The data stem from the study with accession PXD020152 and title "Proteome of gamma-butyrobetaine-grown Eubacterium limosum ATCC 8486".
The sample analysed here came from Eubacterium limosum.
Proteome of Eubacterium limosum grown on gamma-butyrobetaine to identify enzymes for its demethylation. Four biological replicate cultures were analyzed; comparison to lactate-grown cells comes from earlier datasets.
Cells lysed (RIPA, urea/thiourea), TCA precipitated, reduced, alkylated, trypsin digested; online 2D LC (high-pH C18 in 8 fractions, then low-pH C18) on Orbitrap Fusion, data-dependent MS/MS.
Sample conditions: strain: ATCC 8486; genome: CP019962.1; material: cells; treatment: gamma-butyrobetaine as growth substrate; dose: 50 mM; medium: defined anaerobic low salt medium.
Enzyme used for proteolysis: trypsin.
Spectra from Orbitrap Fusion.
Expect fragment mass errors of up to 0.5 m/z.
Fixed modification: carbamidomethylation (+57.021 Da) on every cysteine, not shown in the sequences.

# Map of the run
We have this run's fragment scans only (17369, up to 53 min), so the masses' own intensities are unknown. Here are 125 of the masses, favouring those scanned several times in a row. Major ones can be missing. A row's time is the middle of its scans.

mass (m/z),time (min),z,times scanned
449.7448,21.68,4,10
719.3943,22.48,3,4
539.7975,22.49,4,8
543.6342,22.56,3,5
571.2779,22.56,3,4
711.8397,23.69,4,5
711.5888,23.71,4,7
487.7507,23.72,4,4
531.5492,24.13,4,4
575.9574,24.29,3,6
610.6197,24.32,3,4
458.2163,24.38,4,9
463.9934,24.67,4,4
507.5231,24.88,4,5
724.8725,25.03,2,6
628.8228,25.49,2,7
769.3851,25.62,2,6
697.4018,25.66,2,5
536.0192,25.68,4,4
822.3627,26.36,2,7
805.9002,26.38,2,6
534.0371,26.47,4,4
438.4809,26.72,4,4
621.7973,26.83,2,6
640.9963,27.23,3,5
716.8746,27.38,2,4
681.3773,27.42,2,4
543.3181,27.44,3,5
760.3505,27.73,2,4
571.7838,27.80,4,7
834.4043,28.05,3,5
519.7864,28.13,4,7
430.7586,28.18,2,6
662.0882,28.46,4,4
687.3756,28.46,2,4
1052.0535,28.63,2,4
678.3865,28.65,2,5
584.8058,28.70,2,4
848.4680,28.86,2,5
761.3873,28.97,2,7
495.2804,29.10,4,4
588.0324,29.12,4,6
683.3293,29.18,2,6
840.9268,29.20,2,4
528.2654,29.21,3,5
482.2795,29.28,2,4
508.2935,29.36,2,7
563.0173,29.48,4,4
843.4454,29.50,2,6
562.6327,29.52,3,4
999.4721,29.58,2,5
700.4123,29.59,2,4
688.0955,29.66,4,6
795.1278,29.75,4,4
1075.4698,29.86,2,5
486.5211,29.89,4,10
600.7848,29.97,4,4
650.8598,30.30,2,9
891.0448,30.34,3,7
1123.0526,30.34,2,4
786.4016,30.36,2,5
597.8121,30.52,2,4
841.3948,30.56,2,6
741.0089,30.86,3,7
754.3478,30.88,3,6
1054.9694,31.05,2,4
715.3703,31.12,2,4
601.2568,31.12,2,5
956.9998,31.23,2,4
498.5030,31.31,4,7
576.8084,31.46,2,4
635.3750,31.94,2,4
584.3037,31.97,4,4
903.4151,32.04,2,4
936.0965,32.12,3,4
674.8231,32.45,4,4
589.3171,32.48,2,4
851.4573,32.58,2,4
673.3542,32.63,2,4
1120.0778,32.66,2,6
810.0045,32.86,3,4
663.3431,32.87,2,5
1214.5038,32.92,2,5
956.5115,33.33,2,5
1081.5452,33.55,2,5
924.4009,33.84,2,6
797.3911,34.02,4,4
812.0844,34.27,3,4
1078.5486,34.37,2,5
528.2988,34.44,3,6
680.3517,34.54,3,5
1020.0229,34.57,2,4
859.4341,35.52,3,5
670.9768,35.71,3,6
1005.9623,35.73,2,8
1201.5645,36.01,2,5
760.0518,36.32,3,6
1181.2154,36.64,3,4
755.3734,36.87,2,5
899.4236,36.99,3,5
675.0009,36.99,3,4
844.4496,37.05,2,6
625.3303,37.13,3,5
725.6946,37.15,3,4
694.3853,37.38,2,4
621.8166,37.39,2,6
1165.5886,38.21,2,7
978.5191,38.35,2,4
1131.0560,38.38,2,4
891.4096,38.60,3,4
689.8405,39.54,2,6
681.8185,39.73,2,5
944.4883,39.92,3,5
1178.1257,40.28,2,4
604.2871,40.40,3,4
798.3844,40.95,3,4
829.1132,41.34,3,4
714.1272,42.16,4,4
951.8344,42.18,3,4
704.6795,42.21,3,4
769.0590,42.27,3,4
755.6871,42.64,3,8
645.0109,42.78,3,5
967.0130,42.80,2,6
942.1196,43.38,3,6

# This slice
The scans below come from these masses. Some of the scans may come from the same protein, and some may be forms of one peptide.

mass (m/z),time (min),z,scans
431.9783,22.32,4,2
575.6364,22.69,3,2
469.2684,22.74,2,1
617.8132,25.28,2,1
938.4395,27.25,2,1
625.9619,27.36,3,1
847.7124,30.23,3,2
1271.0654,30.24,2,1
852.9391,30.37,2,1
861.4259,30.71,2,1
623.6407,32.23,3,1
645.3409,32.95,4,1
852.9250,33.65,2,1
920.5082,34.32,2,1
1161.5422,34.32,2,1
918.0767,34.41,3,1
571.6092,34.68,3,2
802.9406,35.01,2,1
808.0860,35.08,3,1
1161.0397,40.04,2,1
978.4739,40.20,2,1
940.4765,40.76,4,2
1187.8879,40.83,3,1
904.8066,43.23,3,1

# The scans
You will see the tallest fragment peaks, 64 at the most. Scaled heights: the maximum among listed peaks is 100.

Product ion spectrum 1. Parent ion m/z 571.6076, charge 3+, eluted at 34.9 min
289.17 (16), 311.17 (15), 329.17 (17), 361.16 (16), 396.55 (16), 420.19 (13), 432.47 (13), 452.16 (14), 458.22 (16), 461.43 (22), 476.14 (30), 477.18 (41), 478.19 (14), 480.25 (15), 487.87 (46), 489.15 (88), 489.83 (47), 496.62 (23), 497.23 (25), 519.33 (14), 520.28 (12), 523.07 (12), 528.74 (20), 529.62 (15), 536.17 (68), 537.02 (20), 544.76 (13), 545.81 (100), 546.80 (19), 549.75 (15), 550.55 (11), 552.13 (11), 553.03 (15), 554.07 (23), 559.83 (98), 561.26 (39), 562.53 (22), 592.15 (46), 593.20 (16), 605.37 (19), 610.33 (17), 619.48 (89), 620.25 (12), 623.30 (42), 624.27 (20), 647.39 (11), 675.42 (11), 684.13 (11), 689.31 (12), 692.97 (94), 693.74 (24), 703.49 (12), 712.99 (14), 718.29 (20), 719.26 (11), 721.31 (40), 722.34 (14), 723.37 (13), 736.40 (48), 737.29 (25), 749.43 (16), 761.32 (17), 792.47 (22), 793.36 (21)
Labelled peaks: 289.17 = y2, 420.19 = y3, 477.18 = y4, 592.15 = y5, 721.31 = y6, 489.15 = y9^2, 545.81 = y10^2, 619.48 = y11^2, 692.97 = y12^2, 749.43 = y13^2, 329.17 = b4, 476.14 = b5, 623.30 = b6, 736.40 = b7, 461.43 = b9^2, 561.26 = b11^2, 647.39 = b13^2, 712.99 = b14^2, 311.17 = b4-H2O, 458.22 = b5-H2O, 487.87 = b10-H2O^2, 478.19 = y4 13C, 593.20 = y5 13C, 624.27 = b6 13C, 722.34 = y6 13C, 737.29 = b7 13C
Proposed peptide: GASIFFINAAEDGMNR (very high)
From: Molybdopterin oxidoreductase (B2M23_10135, A0AAC9W354)

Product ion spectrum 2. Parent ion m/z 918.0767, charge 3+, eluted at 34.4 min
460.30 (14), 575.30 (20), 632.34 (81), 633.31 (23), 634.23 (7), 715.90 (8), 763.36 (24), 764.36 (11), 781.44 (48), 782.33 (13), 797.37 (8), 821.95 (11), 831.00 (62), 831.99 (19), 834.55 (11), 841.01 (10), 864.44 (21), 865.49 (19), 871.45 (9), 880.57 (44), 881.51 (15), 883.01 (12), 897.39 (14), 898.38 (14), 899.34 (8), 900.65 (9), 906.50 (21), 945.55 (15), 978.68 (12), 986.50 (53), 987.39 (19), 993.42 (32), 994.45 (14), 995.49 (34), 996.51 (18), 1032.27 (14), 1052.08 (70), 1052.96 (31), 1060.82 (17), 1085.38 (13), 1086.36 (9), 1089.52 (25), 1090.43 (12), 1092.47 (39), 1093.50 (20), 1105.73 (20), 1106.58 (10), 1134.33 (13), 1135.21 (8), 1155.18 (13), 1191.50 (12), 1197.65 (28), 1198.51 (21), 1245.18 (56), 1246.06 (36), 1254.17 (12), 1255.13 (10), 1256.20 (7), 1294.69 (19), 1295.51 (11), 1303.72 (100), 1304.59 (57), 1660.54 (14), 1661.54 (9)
Labelled peaks: 460.30 = y4, 575.30 = y5, 632.34 = y6, 763.36 = y7, 864.44 = y8, 993.42 = y9, 1092.47 = y10, 1191.50 = y11, 834.55 = y15^2, 898.38 = y17^2, 978.68 = y18^2, 634.23 = b6, 797.37 = b7, 1085.38 = b10, 715.90 = b13^2, 781.44 = b14^2, 1660.54 = b15, 831.00 = b15^2, 880.57 = b16^2, 995.49 = b18^2, 1060.82 = b19^2, 1089.52 = b20^2, 1197.65 = b22^2, 1254.17 = b23^2, 1303.72 = b24^2, 821.95 = b15-H2O^2, 871.45 = b16-H2O^2, 986.50 = b18-H2O^2, 1052.08 = b19-H2O^2, 1245.18 = b23-H2O^2, 1294.69 = b24-H2O^2, 633.31 = y6 13C, 764.36 = y7 13C, 994.45 = y9 13C, 1086.36 = b10 13C, 1093.50 = y10 13C, 1661.54 = b15 13C
Proposed peptide: TLTTCGYCGAGCQMVVETMGDTIVK (very high)
From: Molybdopterin oxidoreductase (B2M23_10135, A0AAC9W354)

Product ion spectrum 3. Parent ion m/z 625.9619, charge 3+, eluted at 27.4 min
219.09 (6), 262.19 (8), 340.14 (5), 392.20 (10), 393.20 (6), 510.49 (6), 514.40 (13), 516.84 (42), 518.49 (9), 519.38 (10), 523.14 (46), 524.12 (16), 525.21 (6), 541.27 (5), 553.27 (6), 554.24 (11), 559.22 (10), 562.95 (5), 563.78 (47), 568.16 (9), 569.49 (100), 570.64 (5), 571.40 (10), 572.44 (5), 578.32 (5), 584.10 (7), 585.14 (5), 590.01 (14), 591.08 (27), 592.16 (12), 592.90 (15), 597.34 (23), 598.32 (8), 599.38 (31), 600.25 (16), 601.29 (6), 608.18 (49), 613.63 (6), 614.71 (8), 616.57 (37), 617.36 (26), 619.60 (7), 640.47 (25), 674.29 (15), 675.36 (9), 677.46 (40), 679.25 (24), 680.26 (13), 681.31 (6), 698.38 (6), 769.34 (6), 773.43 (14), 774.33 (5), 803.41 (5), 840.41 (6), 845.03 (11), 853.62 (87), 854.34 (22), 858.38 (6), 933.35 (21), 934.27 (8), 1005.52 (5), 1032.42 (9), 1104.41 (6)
Labelled peaks: 392.20 = y3, 523.14 = y4, 262.19 = y4^2, 679.25 = y6, 340.14 = y6^2, 518.49 = y9^2, 554.24 = y10^2, 590.01 = y11^2, 640.47 = y12^2, 853.62 = y16^2, 597.34 = b6, 698.38 = b7, 769.34 = b8, 840.41 = b9, 599.38 = b12^2, 677.46 = b14^2, 524.12 = y4 13C, 598.32 = b6 13C, 680.26 = y6 13C
Proposed peptide: AVPTDITAANNEGVMCGR (high)
From: Molybdopterin oxidoreductase (B2M23_10135, A0AAC9W354)

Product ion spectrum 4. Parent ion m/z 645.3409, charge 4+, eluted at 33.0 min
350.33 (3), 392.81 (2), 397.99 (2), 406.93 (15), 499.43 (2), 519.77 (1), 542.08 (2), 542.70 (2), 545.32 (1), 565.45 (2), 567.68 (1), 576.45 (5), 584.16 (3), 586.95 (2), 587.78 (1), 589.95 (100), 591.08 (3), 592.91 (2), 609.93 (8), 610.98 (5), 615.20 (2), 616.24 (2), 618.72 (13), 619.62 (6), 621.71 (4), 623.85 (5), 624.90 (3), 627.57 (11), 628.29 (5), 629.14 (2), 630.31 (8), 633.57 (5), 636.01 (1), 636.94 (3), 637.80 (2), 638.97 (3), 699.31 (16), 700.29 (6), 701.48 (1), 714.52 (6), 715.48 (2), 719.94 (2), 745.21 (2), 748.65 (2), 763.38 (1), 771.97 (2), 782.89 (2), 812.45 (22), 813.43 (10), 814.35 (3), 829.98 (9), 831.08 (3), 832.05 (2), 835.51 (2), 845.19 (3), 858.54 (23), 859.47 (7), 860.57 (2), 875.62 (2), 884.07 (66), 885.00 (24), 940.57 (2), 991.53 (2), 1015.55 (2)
Labelled peaks: 714.52 = y13^2, 884.07 = y16^2, 589.95 = y16^3, 940.57 = y17^2, 627.57 = y17^3, 499.43 = b4, 699.31 = b6, 812.45 = b7, 406.93 = b7^2, 700.29 = b6 13C, 813.43 = b7 13C
Proposed peptide: RTLQAEIPELMNVEIGSQIHSGR (high)
From: Molybdopterin oxidoreductase (B2M23_10135, A0AAC9W354)

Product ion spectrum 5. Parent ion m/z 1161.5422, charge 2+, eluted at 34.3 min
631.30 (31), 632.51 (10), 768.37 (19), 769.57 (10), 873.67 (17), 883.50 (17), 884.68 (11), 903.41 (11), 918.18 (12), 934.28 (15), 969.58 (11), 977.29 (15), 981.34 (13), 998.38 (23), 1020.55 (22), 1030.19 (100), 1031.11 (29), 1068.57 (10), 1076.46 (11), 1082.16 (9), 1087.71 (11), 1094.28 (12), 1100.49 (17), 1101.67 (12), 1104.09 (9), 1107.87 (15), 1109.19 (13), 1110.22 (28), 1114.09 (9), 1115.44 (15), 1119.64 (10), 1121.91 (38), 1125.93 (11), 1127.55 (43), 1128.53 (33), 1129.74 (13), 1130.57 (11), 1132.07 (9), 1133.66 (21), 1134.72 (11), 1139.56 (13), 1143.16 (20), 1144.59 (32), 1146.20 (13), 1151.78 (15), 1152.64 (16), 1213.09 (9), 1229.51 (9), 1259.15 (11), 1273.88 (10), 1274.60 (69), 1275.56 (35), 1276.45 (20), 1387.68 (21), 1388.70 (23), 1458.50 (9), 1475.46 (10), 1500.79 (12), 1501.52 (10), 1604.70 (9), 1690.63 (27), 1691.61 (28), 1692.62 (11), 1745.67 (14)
Labelled peaks: 631.30 = y5, 768.37 = y6, 883.50 = y7, 998.38 = y8, 1127.55 = y9, 1274.60 = y10, 1387.68 = y11, 1500.79 = y12, 1030.19 = y17^2, 1087.71 = y18^2, 934.28 = b8, 1690.63 = b14, 884.68 = y7 13C, 1128.53 = y9 13C, 1275.56 = y10 13C, 1691.61 = b14 13C
Proposed peptide: FDGENEELIFEDDHPFIVR picked at isotope +1 (very high)
From: Molybdopterin oxidoreductase (B2M23_10135, A0AAC9W354)

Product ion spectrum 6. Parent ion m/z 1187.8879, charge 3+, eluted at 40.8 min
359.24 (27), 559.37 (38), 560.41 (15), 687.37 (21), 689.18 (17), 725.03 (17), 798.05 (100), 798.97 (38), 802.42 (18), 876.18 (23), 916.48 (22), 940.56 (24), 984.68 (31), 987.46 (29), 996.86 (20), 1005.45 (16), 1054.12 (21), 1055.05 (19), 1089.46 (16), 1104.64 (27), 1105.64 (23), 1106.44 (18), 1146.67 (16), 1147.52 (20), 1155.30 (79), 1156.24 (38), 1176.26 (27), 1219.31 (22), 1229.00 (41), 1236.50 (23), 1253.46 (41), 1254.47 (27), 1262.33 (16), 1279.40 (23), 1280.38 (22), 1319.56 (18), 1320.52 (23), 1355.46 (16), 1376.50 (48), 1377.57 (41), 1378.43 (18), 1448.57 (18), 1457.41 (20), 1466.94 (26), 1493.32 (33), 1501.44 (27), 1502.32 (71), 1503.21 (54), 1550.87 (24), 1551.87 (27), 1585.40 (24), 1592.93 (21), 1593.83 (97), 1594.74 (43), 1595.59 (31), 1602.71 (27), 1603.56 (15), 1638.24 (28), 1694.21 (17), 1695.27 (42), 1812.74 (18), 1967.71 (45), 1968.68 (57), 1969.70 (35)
Labelled peaks: 359.24 = y3, 559.37 = y5, 687.37 = y7, 802.42 = y8, 916.48 = y9, 987.46 = y10, 1147.52 = y11, 1262.33 = y12, 1319.56 = y13, 1376.50 = y14, 798.05 = y16^2, 940.56 = y19^2, 996.86 = y20^2, 1054.12 = y21^2, 1104.64 = y22^2, 1155.30 = y23^2, 1229.00 = y24^2, 1501.44 = y29^2, 1550.87 = y30^2, 1005.45 = b9, 1253.46 = b11, 1967.71 = b18, 984.68 = b18^2, 1466.94 = b28^2, 1502.32 = b29^2, 1694.21 = b33^2, 1089.46 = b10-NH3, 1236.50 = b11-NH3, 1493.32 = b29-H2O^2, 876.18 = y18^2 or b8, 1279.40 = y25^2 or b24-H2O^2, 560.41 = y5 13C, 1254.47 = b11 13C, 1377.57 = y14 13C, 1968.68 = b18 13C
Proposed peptide: FNTVVADEETFTTNLEGVFAGGDCANDGASIAIR (very high)
From: Molybdopterin oxidoreductase (B2M23_10135, A0AAC9W354)

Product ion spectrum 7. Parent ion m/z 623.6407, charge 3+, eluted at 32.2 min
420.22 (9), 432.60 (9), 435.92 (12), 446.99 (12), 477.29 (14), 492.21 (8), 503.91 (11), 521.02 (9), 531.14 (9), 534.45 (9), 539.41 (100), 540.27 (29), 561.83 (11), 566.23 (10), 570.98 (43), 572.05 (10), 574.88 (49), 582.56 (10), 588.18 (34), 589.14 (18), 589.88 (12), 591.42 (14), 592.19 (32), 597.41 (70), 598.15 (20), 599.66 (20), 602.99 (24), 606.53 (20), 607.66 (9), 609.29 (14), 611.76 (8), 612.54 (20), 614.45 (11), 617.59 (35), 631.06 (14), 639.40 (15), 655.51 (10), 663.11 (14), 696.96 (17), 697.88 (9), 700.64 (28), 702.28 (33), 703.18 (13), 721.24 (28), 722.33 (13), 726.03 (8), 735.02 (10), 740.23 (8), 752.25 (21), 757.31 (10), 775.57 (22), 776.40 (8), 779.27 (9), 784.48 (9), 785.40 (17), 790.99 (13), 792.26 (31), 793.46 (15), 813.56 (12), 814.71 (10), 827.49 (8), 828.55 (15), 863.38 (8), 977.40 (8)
Against scan 1, the neutral mass is about 156.10 Da heavier. Shared peaks include scan 1's y3, y4, y5 and y6. Moved by the same mass, divided by the ion's charge: scan 1's b6 to 779.27 (b7 here), b9^2 to 539.41 (b10^2 here), b11^2 to 639.40 (b12^2 here), b14^2 to 790.99 (b15^2 here).
Labelled peaks: 420.22 = y3, 477.29 = y4, 592.19 = y5, 721.24 = y6, 792.26 = y7, 863.38 = y8, 977.40 = y9, 828.55 = y15^2, 779.27 = b7, 446.99 = b8^2, 503.91 = b9^2, 539.41 = b10^2, 574.88 = b11^2, 639.40 = b12^2, 696.96 = b13^2, 790.99 = b15^2, 617.59 = prec-H2O^3, 722.33 = y6 13C
Proposed peptide: RGASIFFINAAEDGMNR (very high)
From: Molybdopterin oxidoreductase (B2M23_10135, A0AAC9W354)

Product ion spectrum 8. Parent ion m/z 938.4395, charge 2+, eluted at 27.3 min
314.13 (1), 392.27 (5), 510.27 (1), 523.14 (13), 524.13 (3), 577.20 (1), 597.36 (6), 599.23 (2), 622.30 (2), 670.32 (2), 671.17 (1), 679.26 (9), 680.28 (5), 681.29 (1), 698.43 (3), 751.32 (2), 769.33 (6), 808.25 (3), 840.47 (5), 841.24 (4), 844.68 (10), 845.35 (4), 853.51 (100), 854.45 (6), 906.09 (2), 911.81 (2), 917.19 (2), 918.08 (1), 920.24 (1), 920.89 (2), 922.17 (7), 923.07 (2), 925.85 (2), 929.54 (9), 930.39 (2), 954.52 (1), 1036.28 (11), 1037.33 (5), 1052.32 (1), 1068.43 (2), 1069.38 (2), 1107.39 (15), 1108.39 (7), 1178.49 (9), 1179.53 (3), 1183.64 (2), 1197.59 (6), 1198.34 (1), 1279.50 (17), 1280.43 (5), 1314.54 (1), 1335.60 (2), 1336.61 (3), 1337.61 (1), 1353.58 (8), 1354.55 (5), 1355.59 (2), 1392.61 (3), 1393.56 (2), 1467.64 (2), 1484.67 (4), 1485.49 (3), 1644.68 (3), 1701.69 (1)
Same neutral mass as scan 3, at another charge and at about the same time. The peaks in common include scan 3's b6, b7, b8, b9, y3, y4, y6 and y16^2.
Labelled peaks: 392.27 = y3, 523.14 = y4, 679.26 = y6, 808.25 = y7, 1036.28 = y9, 1107.39 = y10, 1178.49 = y11, 1279.50 = y12, 1392.61 = y13, 853.51 = y16^2, 597.36 = b6, 698.43 = b7, 769.33 = b8, 840.47 = b9, 1197.59 = b12, 1353.58 = b14, 1484.67 = b15, 1644.68 = b16, 1701.69 = b17, 844.68 = y16-H2O^2, 1335.60 = b14-H2O, 1336.61 = b14-NH3, 1467.64 = b15-NH3, 929.54 = prec-H2O^2, 524.13 = y4 13C, 1037.33 = y9 13C, 1108.39 = y10 13C, 1280.43 = y12 13C, 1337.61 = b14-NH3 13C, 1354.55 = b14 13C, 1393.56 = y13 13C, 1485.49 = b15 13C
Proposed peptide: AVPTDITAANNEGVMCGR (very high)
From: Molybdopterin oxidoreductase (B2M23_10135, A0AAC9W354)

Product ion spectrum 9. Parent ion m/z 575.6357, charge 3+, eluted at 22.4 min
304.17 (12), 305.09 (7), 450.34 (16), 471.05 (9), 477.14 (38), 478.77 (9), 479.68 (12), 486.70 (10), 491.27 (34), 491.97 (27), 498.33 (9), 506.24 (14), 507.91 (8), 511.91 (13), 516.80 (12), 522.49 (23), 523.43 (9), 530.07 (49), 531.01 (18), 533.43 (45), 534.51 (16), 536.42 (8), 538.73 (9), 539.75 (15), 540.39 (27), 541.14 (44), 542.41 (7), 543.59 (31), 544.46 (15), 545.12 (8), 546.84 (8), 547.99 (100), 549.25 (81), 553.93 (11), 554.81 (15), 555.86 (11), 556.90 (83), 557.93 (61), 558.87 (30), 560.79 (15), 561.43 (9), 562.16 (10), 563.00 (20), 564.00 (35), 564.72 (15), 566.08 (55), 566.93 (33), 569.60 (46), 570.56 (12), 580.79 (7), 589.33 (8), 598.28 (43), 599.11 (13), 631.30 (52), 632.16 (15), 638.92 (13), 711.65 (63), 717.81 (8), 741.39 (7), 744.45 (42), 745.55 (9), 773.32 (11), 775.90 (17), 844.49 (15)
Labelled peaks: 304.17 = y2, 530.07 = y4, 631.30 = y5, 744.45 = y6, 477.14 = y8^2, 542.41 = y9^2, 545.12 = b4, 773.32 = b6, 844.49 = b7, 491.27 = b8^2, 547.99 = b9^2, 598.28 = b10^2, 711.65 = b12^2, 775.90 = b13^2, 569.60 = prec-H2O^3, 531.01 = y4 13C, 632.16 = y5 13C, 745.55 = y6 13C
Proposed peptide: YKRPPMAHLTPEER (very high)
From: Molybdopterin oxidoreductase (B2M23_10135, A0AAC9W354)

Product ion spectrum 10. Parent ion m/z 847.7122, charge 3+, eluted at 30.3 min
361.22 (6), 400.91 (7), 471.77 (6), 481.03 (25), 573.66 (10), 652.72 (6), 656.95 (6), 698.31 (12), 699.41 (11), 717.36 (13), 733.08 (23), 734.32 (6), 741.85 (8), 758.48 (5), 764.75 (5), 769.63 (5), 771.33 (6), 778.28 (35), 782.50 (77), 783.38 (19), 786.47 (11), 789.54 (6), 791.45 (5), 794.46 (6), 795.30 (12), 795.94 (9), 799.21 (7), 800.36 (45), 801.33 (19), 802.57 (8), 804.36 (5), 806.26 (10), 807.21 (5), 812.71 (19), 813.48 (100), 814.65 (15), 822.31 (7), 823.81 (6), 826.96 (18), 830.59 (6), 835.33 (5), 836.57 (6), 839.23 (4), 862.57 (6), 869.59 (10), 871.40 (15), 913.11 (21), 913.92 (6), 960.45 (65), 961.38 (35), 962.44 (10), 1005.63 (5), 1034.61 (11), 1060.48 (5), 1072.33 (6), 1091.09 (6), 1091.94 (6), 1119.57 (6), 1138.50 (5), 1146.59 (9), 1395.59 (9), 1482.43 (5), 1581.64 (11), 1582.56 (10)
Labelled peaks: 361.22 = y3, 800.36 = y8, 400.91 = y8^2, 960.45 = y9, 481.03 = y9^2, 1146.59 = y11, 573.66 = y11^2, 789.54 = y15^2, 869.59 = y16^2, 913.11 = y17^2, 717.36 = b7, 804.36 = b8, 1395.59 = b13, 698.31 = b13^2, 1482.43 = b14, 741.85 = b14^2, 1581.64 = b15, 791.45 = b15^2, 871.40 = b16^2, 1034.61 = b20^2, 1091.09 = b21^2, 1119.57 = b22^2, 786.47 = b8-H2O, 733.08 = b14-H2O^2, 782.50 = b15-H2O^2, 862.57 = b16-H2O^2, 801.33 = y8 13C, 961.38 = y9 13C, 1582.56 = b15 13C
Proposed peptide: LADSGCISCGTCISVCPTGALGER (high)
From: Molybdopterin oxidoreductase (B2M23_10135, A0AAC9W354)

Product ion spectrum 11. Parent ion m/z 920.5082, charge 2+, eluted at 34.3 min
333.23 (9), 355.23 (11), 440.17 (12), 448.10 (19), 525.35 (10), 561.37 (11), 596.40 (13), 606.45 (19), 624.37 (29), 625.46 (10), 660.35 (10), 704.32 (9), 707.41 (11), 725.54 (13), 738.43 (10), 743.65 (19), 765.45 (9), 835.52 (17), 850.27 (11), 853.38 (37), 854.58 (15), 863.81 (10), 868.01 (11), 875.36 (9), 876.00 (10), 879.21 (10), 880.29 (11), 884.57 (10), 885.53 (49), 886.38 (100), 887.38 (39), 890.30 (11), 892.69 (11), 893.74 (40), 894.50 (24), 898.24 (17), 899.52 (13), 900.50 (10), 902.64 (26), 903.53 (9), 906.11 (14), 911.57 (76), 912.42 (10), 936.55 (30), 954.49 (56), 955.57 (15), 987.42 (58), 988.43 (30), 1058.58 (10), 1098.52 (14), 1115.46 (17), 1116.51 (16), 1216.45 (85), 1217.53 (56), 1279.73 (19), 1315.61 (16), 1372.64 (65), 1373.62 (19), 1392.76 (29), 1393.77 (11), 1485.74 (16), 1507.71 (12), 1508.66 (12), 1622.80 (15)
Labelled peaks: 333.23 = y3, 448.10 = y4, 561.37 = y5, 660.35 = y6, 886.38 = y8, 987.42 = y9, 1115.46 = y10, 1216.45 = y11, 1315.61 = y12, 1372.64 = y13, 1485.74 = y14, 355.23 = b4, 525.35 = b6, 624.37 = b7, 853.38 = b9, 954.49 = b10, 1279.73 = b13, 1392.76 = b14, 1507.71 = b15, 1622.80 = b16, 707.41 = b8-H2O, 835.52 = b9-H2O, 936.55 = b10-H2O, 440.17 = a5, 596.40 = a7, 911.57 = prec-H2O^2, 625.46 = b7 13C, 887.38 = y8 13C, 955.57 = b10 13C, 988.43 = y9 13C, 1217.53 = y11 13C, 1373.62 = y13 13C, 1393.77 = b14 13C, 1508.66 = b15 13C
Proposed peptide: ALGLLGVTQTPEVLDN[+0.9840]AK (very high)
From: Molybdopterin oxidoreductase (B2M23_10135, A0AAC9W354)

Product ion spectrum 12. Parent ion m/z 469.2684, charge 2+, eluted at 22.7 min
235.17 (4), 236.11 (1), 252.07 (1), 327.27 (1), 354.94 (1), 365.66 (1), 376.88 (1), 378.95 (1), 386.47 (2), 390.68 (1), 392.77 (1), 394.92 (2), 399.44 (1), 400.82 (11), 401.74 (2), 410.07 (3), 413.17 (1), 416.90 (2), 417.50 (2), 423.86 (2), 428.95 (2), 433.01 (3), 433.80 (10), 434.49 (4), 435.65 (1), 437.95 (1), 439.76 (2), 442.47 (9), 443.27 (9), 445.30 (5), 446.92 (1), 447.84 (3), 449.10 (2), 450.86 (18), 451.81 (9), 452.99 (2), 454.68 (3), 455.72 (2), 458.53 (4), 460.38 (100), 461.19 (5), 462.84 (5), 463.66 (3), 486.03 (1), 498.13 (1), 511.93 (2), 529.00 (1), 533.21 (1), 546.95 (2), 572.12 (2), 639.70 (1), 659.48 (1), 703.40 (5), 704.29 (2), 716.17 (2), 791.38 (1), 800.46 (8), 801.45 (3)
Labelled peaks: 703.40 = y7, 800.46 = y8, 400.82 = y8^2, 235.17 = b2, 460.38 = prec-H2O^2, 704.29 = y7 13C, 801.45 = y8 13C
Proposed peptide: HPMVVLGGK (high)
From: Molybdopterin oxidoreductase (B2M23_10135, A0AAC9W354)

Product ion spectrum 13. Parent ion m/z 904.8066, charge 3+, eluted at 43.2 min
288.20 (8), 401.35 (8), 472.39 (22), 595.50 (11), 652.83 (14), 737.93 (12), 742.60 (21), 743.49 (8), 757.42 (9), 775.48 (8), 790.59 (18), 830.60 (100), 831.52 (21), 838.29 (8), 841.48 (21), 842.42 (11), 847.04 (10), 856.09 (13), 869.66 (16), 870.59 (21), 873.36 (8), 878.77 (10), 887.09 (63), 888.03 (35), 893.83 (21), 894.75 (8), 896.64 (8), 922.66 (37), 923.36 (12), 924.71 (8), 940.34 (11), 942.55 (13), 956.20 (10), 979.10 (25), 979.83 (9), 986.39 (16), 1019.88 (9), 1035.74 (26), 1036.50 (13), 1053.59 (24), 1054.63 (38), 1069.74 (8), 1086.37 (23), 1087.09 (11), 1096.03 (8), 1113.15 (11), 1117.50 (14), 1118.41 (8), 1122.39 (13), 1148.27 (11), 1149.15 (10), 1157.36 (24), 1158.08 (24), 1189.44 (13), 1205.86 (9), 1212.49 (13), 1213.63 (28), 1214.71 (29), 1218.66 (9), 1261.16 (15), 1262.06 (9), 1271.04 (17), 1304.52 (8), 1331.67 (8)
Labelled peaks: 775.48 = y7, 1189.44 = y11, 595.50 = y11^2, 1304.52 = y12, 652.83 = y12^2, 737.93 = y14^2, 830.60 = y16^2, 887.09 = y17^2, 922.66 = y18^2, 979.10 = y19^2, 1035.74 = y20^2, 869.66 = b8, 940.34 = b9, 1053.59 = b10, 757.42 = y7-H2O, 841.48 = a8
Proposed peptide: IDVDTVILAIGQGIDPEGMDGLELTK (low); or IDVDTVILAIGQGIDPEGMDGIELTK (low)
From: Molybdopterin oxidoreductase (B2M23_10135, A0AAC9W354)

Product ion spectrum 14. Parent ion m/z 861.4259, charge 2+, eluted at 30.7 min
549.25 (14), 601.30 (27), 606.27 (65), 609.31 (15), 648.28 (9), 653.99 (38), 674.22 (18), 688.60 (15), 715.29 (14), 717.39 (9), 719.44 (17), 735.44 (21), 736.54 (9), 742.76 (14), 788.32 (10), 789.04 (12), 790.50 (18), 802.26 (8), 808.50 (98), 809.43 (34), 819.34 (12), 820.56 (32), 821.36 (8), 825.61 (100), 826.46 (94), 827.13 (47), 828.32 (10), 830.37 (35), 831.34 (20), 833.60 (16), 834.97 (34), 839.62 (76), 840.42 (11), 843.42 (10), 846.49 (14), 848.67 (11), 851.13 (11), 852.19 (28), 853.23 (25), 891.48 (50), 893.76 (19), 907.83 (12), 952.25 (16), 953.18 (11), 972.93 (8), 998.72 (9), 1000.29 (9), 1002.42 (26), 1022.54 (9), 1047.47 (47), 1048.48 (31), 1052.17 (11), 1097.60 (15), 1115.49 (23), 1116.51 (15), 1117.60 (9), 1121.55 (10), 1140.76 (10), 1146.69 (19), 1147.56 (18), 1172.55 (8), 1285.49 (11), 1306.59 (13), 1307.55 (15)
Labelled peaks: 549.25 = y4, 606.27 = y5, 719.44 = y6, 790.50 = y7, 891.48 = y8, 1047.47 = y10, 1146.69 = y11, 825.61 = y15^2, 674.22 = b6, 830.37 = b8, 1002.42 = b10, 1115.49 = b11, 1172.55 = b12, 831.34 = b8 13C, 1048.48 = y10 13C, 1116.51 = b11 13C
Proposed peptide: ACDEVVGVTALGLM[+15.9949]NR picked at isotope +1 (very high)
From: Molybdopterin oxidoreductase (B2M23_10135, A0AAC9W354)

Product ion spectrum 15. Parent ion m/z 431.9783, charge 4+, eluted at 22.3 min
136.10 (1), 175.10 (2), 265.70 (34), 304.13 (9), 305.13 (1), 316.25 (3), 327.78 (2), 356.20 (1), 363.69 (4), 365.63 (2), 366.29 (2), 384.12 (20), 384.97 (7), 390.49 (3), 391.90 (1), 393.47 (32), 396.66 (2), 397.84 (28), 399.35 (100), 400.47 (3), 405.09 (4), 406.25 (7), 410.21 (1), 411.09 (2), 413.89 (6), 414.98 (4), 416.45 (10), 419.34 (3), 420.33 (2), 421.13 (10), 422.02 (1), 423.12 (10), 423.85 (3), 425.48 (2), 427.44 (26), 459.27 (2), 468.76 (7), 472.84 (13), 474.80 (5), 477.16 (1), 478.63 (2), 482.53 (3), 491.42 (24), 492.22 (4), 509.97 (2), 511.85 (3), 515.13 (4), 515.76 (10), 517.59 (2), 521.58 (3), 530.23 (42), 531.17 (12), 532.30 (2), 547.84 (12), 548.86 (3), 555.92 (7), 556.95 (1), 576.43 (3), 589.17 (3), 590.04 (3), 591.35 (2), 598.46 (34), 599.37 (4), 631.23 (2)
The same neutral mass as scan 9, in a different charge state and at about the same time. Recurring here: scan 9's b8^2, b9^2, b10^2, y2 and y4.
Labelled peaks: 304.13 = y2, 530.23 = y4, 265.70 = y4^2, 423.12 = b7^2, 491.42 = b8^2, 547.84 = b9^2, 598.46 = b10^2, 399.35 = b10^3, 427.44 = prec-H2O^4, 531.17 = y4 13C
Proposed peptide: YKRPPMAHLTPEER (very high)
From: Molybdopterin oxidoreductase (B2M23_10135, A0AAC9W354)

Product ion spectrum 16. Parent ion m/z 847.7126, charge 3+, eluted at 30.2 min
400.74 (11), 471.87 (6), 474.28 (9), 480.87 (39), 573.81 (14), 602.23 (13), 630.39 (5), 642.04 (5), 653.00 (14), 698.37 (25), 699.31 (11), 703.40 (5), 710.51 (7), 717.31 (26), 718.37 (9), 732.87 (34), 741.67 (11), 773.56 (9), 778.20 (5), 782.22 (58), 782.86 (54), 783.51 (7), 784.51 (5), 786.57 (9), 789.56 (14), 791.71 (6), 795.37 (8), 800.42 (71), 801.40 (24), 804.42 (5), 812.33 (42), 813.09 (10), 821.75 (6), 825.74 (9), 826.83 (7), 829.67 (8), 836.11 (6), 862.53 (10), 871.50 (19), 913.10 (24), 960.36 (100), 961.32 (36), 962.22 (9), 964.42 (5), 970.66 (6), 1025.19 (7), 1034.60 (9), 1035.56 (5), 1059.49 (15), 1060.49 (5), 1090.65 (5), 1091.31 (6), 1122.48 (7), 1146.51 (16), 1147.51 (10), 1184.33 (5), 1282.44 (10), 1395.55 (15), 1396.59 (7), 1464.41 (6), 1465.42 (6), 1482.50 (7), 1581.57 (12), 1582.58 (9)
Same precursor as scan 10 and at about the same time. Recurring here: scan 10's y8, y8^2, y9, y9^2, y11, y11^2, y15^2 and y17^2.
Labelled peaks: 474.28 = y4, 602.23 = y6, 703.40 = y7, 800.42 = y8, 400.74 = y8^2, 960.36 = y9, 480.87 = y9^2, 1059.49 = y10, 1146.51 = y11, 573.81 = y11^2, 630.39 = y12^2, 710.51 = y13^2, 789.56 = y15^2, 913.10 = y17^2, 717.31 = b7, 804.42 = b8, 964.42 = b9, 1122.48 = b11, 1282.44 = b12, 1395.55 = b13, 698.37 = b13^2, 1482.50 = b14, 741.67 = b14^2, 1581.57 = b15, 871.50 = b16^2, 970.66 = b18^2, 1034.60 = b20^2, 732.87 = b14-H2O^2, 782.22 = b15-H2O^2, 862.53 = b16-H2O^2, 718.37 = b7 13C, 801.40 = y8 13C, 961.32 = y9 13C, 1060.49 = y10 13C, 1147.51 = y11 13C, 1396.59 = b13 13C, 1582.58 = b15 13C
Proposed peptide: LADSGCISCGTCISVCPTGALGER (very high)
From: Molybdopterin oxidoreductase (B2M23_10135, A0AAC9W354)

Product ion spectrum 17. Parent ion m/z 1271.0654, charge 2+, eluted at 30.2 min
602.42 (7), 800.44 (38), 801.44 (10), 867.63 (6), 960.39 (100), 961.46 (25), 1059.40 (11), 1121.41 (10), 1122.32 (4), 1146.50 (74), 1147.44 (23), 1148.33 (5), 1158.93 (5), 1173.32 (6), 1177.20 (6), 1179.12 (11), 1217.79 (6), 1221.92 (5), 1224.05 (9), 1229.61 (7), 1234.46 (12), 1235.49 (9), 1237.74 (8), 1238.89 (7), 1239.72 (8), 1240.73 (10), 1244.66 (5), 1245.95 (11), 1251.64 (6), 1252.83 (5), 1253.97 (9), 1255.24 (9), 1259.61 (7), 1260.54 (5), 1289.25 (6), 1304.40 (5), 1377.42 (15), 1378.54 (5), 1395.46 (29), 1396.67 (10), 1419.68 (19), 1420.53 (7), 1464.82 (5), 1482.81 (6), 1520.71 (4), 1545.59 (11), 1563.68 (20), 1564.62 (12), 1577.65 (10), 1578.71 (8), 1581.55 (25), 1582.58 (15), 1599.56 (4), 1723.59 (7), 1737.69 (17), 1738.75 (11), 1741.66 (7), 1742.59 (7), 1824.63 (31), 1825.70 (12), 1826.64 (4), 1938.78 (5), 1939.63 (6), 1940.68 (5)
Same neutral mass as scan 16, at another charge and at about the same time. Shared peaks include scan 16's b13, b15, y6, y8, y9, y10 and y11.
Labelled peaks: 602.42 = y6, 800.44 = y8, 960.39 = y9, 1059.40 = y10, 1146.50 = y11, 1259.61 = y12, 1419.68 = y13, 1520.71 = y14, 1577.65 = y15, 1737.69 = y16, 1824.63 = y17, 1121.41 = y21^2, 1179.12 = y22^2, 1395.46 = b13, 1581.55 = b15, 1741.66 = b16, 1939.63 = b18, 1377.42 = b13-H2O, 1563.68 = b15-H2O, 1723.59 = b16-H2O, 801.44 = y8 13C, 961.46 = y9 13C, 1147.44 = y11 13C, 1260.54 = y12 13C, 1378.54 = b13-H2O 13C, 1420.53 = y13 13C, 1564.62 = b15-H2O 13C, 1578.71 = y15 13C, 1582.58 = b15 13C, 1738.75 = y16 13C, 1742.59 = b16 13C, 1825.70 = y17 13C, 1940.68 = b18 13C
Proposed peptide: LADSGCISCGTCISVCPTGALGER (very high)
From: Molybdopterin oxidoreductase (B2M23_10135, A0AAC9W354)

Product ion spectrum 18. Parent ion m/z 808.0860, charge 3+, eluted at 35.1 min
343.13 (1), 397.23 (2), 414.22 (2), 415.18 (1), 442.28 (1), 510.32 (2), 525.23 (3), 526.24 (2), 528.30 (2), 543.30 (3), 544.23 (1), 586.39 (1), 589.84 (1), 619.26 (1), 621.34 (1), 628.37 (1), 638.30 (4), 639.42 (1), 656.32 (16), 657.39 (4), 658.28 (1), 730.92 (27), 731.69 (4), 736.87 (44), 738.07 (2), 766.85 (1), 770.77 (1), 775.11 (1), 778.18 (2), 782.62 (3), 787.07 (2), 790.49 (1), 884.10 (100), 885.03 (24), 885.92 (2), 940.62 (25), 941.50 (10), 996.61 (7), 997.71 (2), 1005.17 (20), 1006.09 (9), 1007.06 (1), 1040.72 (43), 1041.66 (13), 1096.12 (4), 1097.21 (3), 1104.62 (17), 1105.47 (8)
Compared with scan 4, the neutral mass is about 156.10 Da lighter. Shared peaks include scan 4's y16^2 and y17^2. Moved by the same mass: scan 4's b6 to 543.30 (b5 here), b7 to 656.32 (b6 here).
Labelled peaks: 884.10 = y16^2, 940.62 = y17^2, 1005.17 = y18^2, 1040.72 = y19^2, 1104.62 = y20^2, 736.87 = y20^3, 414.22 = b4, 543.30 = b5, 656.32 = b6, 730.92 = y20-H2O^3, 397.23 = b4-NH3, 525.23 = b5-H2O, 638.30 = b6-H2O, 782.62 = b14-H2O^2, 544.23 = b5 13C, 639.42 = b6-H2O 13C, 657.39 = b6 13C
Proposed peptide: TLQAEIPELMNVEIGSQIHSGR (high)
From: Molybdopterin oxidoreductase (B2M23_10135, A0AAC9W354)

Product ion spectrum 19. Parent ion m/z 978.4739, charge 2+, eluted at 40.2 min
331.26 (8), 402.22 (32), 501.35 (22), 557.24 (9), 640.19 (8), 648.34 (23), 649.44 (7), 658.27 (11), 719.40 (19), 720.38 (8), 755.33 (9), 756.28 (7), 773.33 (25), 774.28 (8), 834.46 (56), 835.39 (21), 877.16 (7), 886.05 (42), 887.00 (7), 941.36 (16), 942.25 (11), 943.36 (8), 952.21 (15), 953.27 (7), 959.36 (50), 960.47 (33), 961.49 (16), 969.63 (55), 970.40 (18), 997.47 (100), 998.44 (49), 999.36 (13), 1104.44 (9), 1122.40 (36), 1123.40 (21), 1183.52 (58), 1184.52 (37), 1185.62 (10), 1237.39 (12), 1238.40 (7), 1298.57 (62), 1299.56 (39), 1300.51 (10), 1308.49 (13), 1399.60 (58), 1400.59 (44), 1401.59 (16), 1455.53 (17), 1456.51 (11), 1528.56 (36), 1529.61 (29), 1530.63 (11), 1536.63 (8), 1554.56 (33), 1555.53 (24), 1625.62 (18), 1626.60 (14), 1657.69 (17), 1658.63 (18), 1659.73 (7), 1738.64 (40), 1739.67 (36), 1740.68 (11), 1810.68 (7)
Labelled peaks: 331.26 = y3, 402.22 = y4, 501.35 = y5, 648.34 = y6, 719.40 = y7, 834.46 = y8, 997.47 = y9, 1183.52 = y10, 1298.57 = y11, 1399.60 = y12, 1528.56 = y13, 1657.69 = y14, 886.05 = y15^2, 557.24 = b5, 658.27 = b6, 773.33 = b7, 959.36 = b8, 1122.40 = b9, 1237.39 = b10, 1308.49 = b11, 1455.53 = b12, 1554.56 = b13, 1625.62 = b14, 1738.64 = b15, 640.19 = b6-H2O, 755.33 = b7-H2O, 941.36 = b8-H2O, 1104.44 = b9-H2O, 1536.63 = b13-H2O, 969.63 = prec-H2O^2, 649.44 = y6 13C, 720.38 = y7 13C, 774.28 = b7 13C, 835.39 = y8 13C, 942.25 = b8-H2O 13C, 960.47 = b8 13C, 998.44 = y9 13C, 1123.40 = b9 13C, 1184.52 = y10 13C, 1238.40 = b10 13C, 1299.56 = y11 13C, 1400.59 = y12 13C, 1456.51 = b12 13C, 1529.61 = y13 13C, 1555.53 = b13 13C, 1626.60 = b14 13C, 1658.63 = y14 13C, 1739.67 = b15 13C
Proposed peptide: GQLEETDWYDAFVAIAK (very high)
From: Molybdopterin oxidoreductase (B2M23_10135, A0AAC9W354)

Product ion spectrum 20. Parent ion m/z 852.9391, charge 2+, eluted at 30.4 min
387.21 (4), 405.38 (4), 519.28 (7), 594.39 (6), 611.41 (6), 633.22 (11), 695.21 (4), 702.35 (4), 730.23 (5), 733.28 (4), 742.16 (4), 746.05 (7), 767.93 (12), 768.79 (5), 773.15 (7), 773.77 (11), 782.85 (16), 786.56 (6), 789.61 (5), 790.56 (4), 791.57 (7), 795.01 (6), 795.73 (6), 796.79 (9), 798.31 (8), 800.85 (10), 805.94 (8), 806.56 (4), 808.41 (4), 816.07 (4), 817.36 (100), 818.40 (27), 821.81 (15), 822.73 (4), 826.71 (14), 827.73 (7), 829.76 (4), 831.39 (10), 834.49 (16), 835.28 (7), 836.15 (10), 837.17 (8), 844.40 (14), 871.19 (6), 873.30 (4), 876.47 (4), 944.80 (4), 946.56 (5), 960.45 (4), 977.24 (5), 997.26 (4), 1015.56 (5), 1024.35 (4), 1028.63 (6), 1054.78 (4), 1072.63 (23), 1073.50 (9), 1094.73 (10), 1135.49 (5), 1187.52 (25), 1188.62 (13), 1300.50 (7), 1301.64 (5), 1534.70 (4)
Labelled peaks: 611.41 = y5, 1015.56 = y8, 1072.63 = y9, 1187.52 = y10, 1534.70 = y13, 767.93 = y13^2, 817.36 = y14^2, 405.38 = b4, 633.22 = b6, 1094.73 = b10, 834.49 = y7-H2O, 387.21 = b4-H2O, 1073.50 = y9 13C, 1188.62 = y10 13C
Proposed peptide: AVSFIN[+0.9840]GYLQGHEIR (very high)
From: Molybdopterin oxidoreductase (B2M23_10135, A0AAC9W354)

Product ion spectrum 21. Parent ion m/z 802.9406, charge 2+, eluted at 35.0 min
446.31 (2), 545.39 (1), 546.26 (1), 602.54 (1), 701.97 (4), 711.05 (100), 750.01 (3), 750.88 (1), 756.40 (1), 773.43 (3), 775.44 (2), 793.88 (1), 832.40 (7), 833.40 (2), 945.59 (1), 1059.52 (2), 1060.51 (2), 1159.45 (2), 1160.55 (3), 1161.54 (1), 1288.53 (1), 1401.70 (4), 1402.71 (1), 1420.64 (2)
Labelled peaks: 446.31 = y4, 545.39 = y5, 832.40 = y8, 1059.52 = y10, 1160.55 = y11, 711.05 = y13^2, 773.43 = b7, 1159.45 = b11, 1401.70 = b13, 701.97 = y13-H2O^2, 756.40 = b7-NH3, 833.40 = y8 13C, 1161.54 = y11 13C
Proposed peptide: ALPYTNIGMVVEIGK (very high)
From: Molybdopterin oxidoreductase (B2M23_10135, A0AAC9W354)

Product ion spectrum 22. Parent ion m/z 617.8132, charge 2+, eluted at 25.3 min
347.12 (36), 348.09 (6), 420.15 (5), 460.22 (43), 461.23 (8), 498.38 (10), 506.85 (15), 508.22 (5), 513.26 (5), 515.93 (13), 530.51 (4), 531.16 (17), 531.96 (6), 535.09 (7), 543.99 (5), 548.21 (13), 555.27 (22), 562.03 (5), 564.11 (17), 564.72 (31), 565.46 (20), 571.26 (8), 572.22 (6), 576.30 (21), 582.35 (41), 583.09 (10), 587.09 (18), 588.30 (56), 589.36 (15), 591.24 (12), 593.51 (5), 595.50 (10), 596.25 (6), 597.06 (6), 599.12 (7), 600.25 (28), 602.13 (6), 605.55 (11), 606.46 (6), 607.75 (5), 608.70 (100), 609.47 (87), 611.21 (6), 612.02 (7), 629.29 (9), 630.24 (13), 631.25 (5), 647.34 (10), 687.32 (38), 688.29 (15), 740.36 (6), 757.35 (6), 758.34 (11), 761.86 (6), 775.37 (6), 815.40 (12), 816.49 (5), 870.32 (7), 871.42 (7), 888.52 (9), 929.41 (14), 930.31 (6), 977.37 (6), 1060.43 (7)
Labelled peaks: 347.12 = y3, 460.22 = y4, 588.30 = y5, 687.32 = y6, 815.40 = y7, 929.41 = y8, 515.93 = y9^2, 420.15 = b4, 548.21 = b5, 647.34 = b6, 775.37 = b7, 888.52 = b8, 1060.43 = b10, 571.26 = y5-NH3, 506.85 = y9-H2O^2, 531.16 = b5-NH3, 629.29 = b6-H2O, 630.24 = b6-NH3, 757.35 = b7-H2O, 758.34 = b7-NH3, 870.32 = b8-H2O, 871.42 = b8-NH3, 608.70 = prec-H2O^2, 461.23 = y4 13C, 589.36 = y5 13C, 631.25 = b6-NH3 13C, 688.29 = y6 13C, 816.49 = y7 13C, 930.31 = y8 13C
Proposed peptide: FGTNQVQLGDR (very high)
From: Molybdopterin oxidoreductase (B2M23_10135, A0AAC9W354)

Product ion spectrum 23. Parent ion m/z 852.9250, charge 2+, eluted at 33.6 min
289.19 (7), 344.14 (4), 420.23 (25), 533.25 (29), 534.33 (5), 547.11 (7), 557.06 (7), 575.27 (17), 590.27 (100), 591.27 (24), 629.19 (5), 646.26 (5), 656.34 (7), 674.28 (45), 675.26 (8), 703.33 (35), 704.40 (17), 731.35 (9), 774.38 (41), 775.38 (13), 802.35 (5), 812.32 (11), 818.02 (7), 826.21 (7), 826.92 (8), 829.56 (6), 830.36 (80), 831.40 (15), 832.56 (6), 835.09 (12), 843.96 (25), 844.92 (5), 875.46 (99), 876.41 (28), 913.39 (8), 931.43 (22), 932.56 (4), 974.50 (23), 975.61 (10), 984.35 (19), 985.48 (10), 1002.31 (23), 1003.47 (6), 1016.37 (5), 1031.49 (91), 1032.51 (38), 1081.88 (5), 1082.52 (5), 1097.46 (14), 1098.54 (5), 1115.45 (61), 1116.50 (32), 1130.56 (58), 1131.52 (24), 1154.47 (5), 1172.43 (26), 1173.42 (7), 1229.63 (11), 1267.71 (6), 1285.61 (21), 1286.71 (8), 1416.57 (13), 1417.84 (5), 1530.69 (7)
Labelled peaks: 289.19 = y2, 420.23 = y3, 533.25 = y4, 590.27 = y5, 703.33 = y6, 774.38 = y7, 875.46 = y8, 974.50 = y9, 1031.49 = y10, 1130.56 = y11, 1229.63 = y12, 575.27 = b5, 674.28 = b6, 731.35 = b7, 830.36 = b8, 931.43 = b9, 1002.31 = b10, 1115.45 = b11, 1172.43 = b12, 1285.61 = b13, 1416.57 = b14, 1530.69 = b15, 656.34 = b6-H2O, 812.32 = b8-H2O, 913.39 = b9-H2O, 984.35 = b10-H2O, 1097.46 = b11-H2O, 1154.47 = b12-H2O, 1267.71 = b13-H2O, 547.11 = a5, 646.26 = a6, 802.35 = a8, 843.96 = prec-H2O^2, 534.33 = y4 13C, 591.27 = y5 13C, 675.26 = b6 13C, 704.40 = y6 13C, 775.38 = y7 13C, 831.40 = b8 13C, 876.41 = y8 13C, 932.56 = b9 13C, 975.61 = y9 13C, 985.48 = b10-H2O 13C, 1003.47 = b10 13C, 1032.51 = y10 13C, 1098.54 = b11-H2O 13C, 1116.50 = b11 13C, 1131.52 = y11 13C, 1173.42 = b12 13C, 1286.71 = b13 13C
Proposed peptide: ACDEVVGVTALGLMNR (very high)
From: Molybdopterin oxidoreductase (B2M23_10135, A0AAC9W354)

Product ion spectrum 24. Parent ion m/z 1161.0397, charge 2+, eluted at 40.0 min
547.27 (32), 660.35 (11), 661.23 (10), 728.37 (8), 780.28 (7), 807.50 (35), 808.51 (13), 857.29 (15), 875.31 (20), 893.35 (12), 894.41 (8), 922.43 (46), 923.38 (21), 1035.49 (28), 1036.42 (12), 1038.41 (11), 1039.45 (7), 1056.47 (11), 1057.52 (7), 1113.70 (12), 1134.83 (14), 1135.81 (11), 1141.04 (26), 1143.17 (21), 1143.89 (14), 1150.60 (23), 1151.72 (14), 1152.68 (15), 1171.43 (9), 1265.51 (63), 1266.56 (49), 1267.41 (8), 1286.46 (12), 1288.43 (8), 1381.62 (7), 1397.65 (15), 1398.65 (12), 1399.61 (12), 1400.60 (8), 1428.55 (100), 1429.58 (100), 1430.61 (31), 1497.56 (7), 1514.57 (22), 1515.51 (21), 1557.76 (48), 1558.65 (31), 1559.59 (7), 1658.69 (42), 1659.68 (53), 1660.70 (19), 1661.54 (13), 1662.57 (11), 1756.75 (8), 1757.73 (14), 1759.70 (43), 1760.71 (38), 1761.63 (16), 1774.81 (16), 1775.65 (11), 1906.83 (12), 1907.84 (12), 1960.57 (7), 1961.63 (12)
Labelled peaks: 547.27 = y5, 660.35 = y6, 807.50 = y7, 922.43 = y8, 1035.49 = y9, 1150.60 = y10, 1265.51 = y11, 1428.55 = y12, 1557.76 = y13, 1658.69 = y14, 1759.70 = y15, 1906.83 = y16, 893.35 = b8, 1056.47 = b9, 1171.43 = b10, 1286.46 = b11, 1514.57 = b13, 1774.81 = b15, 1960.57 = b17, 875.31 = b8-H2O, 1038.41 = b9-H2O, 1381.62 = b12-H2O, 1497.56 = b13-NH3, 1756.75 = b15-H2O, 808.51 = y7 13C, 894.41 = b8 13C, 923.38 = y8 13C, 1036.42 = y9 13C, 1039.45 = b9-H2O 13C, 1057.52 = b9 13C, 1151.72 = y10 13C, 1266.56 = y11 13C, 1429.58 = y12 13C, 1515.51 = b13 13C, 1558.65 = y13 13C, 1659.68 = y14 13C, 1760.71 = y15 13C, 1775.65 = b15 13C, 1907.84 = y16 13C
Proposed peptide: IGDEFTTEYDDLDFLGEITK (very high)
From: Molybdopterin oxidoreductase (B2M23_10135, A0AAC9W354)

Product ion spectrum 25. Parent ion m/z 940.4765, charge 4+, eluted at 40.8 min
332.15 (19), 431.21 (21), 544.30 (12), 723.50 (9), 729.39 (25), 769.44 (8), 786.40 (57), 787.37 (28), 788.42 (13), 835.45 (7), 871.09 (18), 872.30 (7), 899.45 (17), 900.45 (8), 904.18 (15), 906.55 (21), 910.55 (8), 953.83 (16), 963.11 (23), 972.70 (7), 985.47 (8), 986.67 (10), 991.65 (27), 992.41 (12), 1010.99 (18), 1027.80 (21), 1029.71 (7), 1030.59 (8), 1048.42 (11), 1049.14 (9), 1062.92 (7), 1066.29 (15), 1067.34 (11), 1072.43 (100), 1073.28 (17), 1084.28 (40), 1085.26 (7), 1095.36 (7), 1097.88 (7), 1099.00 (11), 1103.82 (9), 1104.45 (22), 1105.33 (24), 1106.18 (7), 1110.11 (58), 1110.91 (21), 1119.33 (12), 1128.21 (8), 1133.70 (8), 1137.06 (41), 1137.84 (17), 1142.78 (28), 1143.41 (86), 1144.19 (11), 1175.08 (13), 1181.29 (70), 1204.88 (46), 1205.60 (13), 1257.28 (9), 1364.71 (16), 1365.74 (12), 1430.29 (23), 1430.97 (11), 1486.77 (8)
Labelled peaks: 332.15 = y3, 431.21 = y4, 544.30 = y5, 729.39 = y7, 786.40 = y8, 899.45 = y9, 1030.59 = y10, 835.45 = b16^2, 871.09 = b17^2, 906.55 = b18^2, 963.11 = b19^2, 1027.80 = b20^2, 1084.28 = b21^2, 1364.71 = b26^2, 1430.29 = b27^2, 991.65 = b28^3, 1072.43 = b31^3, 1110.11 = b32^3, 1204.88 = b35^3, 1095.36 = b11-H2O, 1486.77 = b28^2 or y14-H2O, 787.37 = y8 13C, 900.45 = y9 13C
Proposed peptide: KAADTPDGLEDLKDSLAALEISEESEMIGNALVNAK picked at isotope +1 (high)
From: Molybdopterin oxidoreductase (B2M23_10135, A0AAC9W354)

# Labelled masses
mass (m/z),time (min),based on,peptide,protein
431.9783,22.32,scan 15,YKRPPMAHLTPEER,Molybdopterin oxidoreductase (A0AAC9W354)
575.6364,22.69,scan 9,YKRPPMAHLTPEER,Molybdopterin oxidoreductase (A0AAC9W354)
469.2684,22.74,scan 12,HPMVVLGGK,Molybdopterin oxidoreductase (A0AAC9W354)
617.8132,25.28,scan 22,FGTNQVQLGDR,Molybdopterin oxidoreductase (A0AAC9W354)
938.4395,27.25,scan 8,AVPTDITAANNEGVMCGR,Molybdopterin oxidoreductase (A0AAC9W354)
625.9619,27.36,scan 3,AVPTDITAANNEGVMCGR,Molybdopterin oxidoreductase (A0AAC9W354)
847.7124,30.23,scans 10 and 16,LADSGCISCGTCISVCPTGALGER,Molybdopterin oxidoreductase (A0AAC9W354)
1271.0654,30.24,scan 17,LADSGCISCGTCISVCPTGALGER,Molybdopterin oxidoreductase (A0AAC9W354)
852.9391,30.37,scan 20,AVSFIN[+0.9840]GYLQGHEIR,Molybdopterin oxidoreductase (A0AAC9W354)
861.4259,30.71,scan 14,ACDEVVGVTALGLM[+15.9949]NR picked at isotope +1,Molybdopterin oxidoreductase (A0AAC9W354)
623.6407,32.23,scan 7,RGASIFFINAAEDGMNR,Molybdopterin oxidoreductase (A0AAC9W354)
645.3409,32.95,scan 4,RTLQAEIPELMNVEIGSQIHSGR,Molybdopterin oxidoreductase (A0AAC9W354)
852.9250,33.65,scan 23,ACDEVVGVTALGLMNR,Molybdopterin oxidoreductase (A0AAC9W354)
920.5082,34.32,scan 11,ALGLLGVTQTPEVLDN[+0.9840]AK,Molybdopterin oxidoreductase (A0AAC9W354)
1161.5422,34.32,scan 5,FDGENEELIFEDDHPFIVR picked at isotope +1,Molybdopterin oxidoreductase (A0AAC9W354)
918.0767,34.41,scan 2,TLTTCGYCGAGCQMVVETMGDTIVK,Molybdopterin oxidoreductase (A0AAC9W354)
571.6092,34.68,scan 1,GASIFFINAAEDGMNR,Molybdopterin oxidoreductase (A0AAC9W354)
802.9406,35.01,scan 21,ALPYTNIGMVVEIGK,Molybdopterin oxidoreductase (A0AAC9W354)
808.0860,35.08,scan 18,TLQAEIPELMNVEIGSQIHSGR,Molybdopterin oxidoreductase (A0AAC9W354)
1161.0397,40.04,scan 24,IGDEFTTEYDDLDFLGEITK,Molybdopterin oxidoreductase (A0AAC9W354)
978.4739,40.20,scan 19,GQLEETDWYDAFVAIAK,Molybdopterin oxidoreductase (A0AAC9W354)
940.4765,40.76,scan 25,KAADTPDGLEDLKDSLAALEISEESEMIGNALVNAK picked at isotope +1,Molybdopterin oxidoreductase (A0AAC9W354)
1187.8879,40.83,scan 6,FNTVVADEETFTTNLEGVFAGGDCANDGASIAIR,Molybdopterin oxidoreductase (A0AAC9W354)
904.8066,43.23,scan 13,IDVDTVILAIGQGIDPEGMDGLELTK (I or L uncertain),Molybdopterin oxidoreductase (A0AAC9W354)

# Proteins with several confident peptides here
- Scans 1, 2, 3, 4, 5, 6, 7, 8, 9, 10, 11, 12, 13, 14, 15, 16, 17, 18, 19, 20, 21, 22, 23, 24 and 25: 20 peptides of Molybdopterin oxidoreductase (B2M23_10135, A0AAC9W354). These scans cover residues 425-484, 492-506, 529-542, 592-610, 624-639, 653-676, 690-732, 735-745, 756-772, 868-904, 911-955, 993-1010, 1076-1090 and 1106-1128 of its 1168 residues.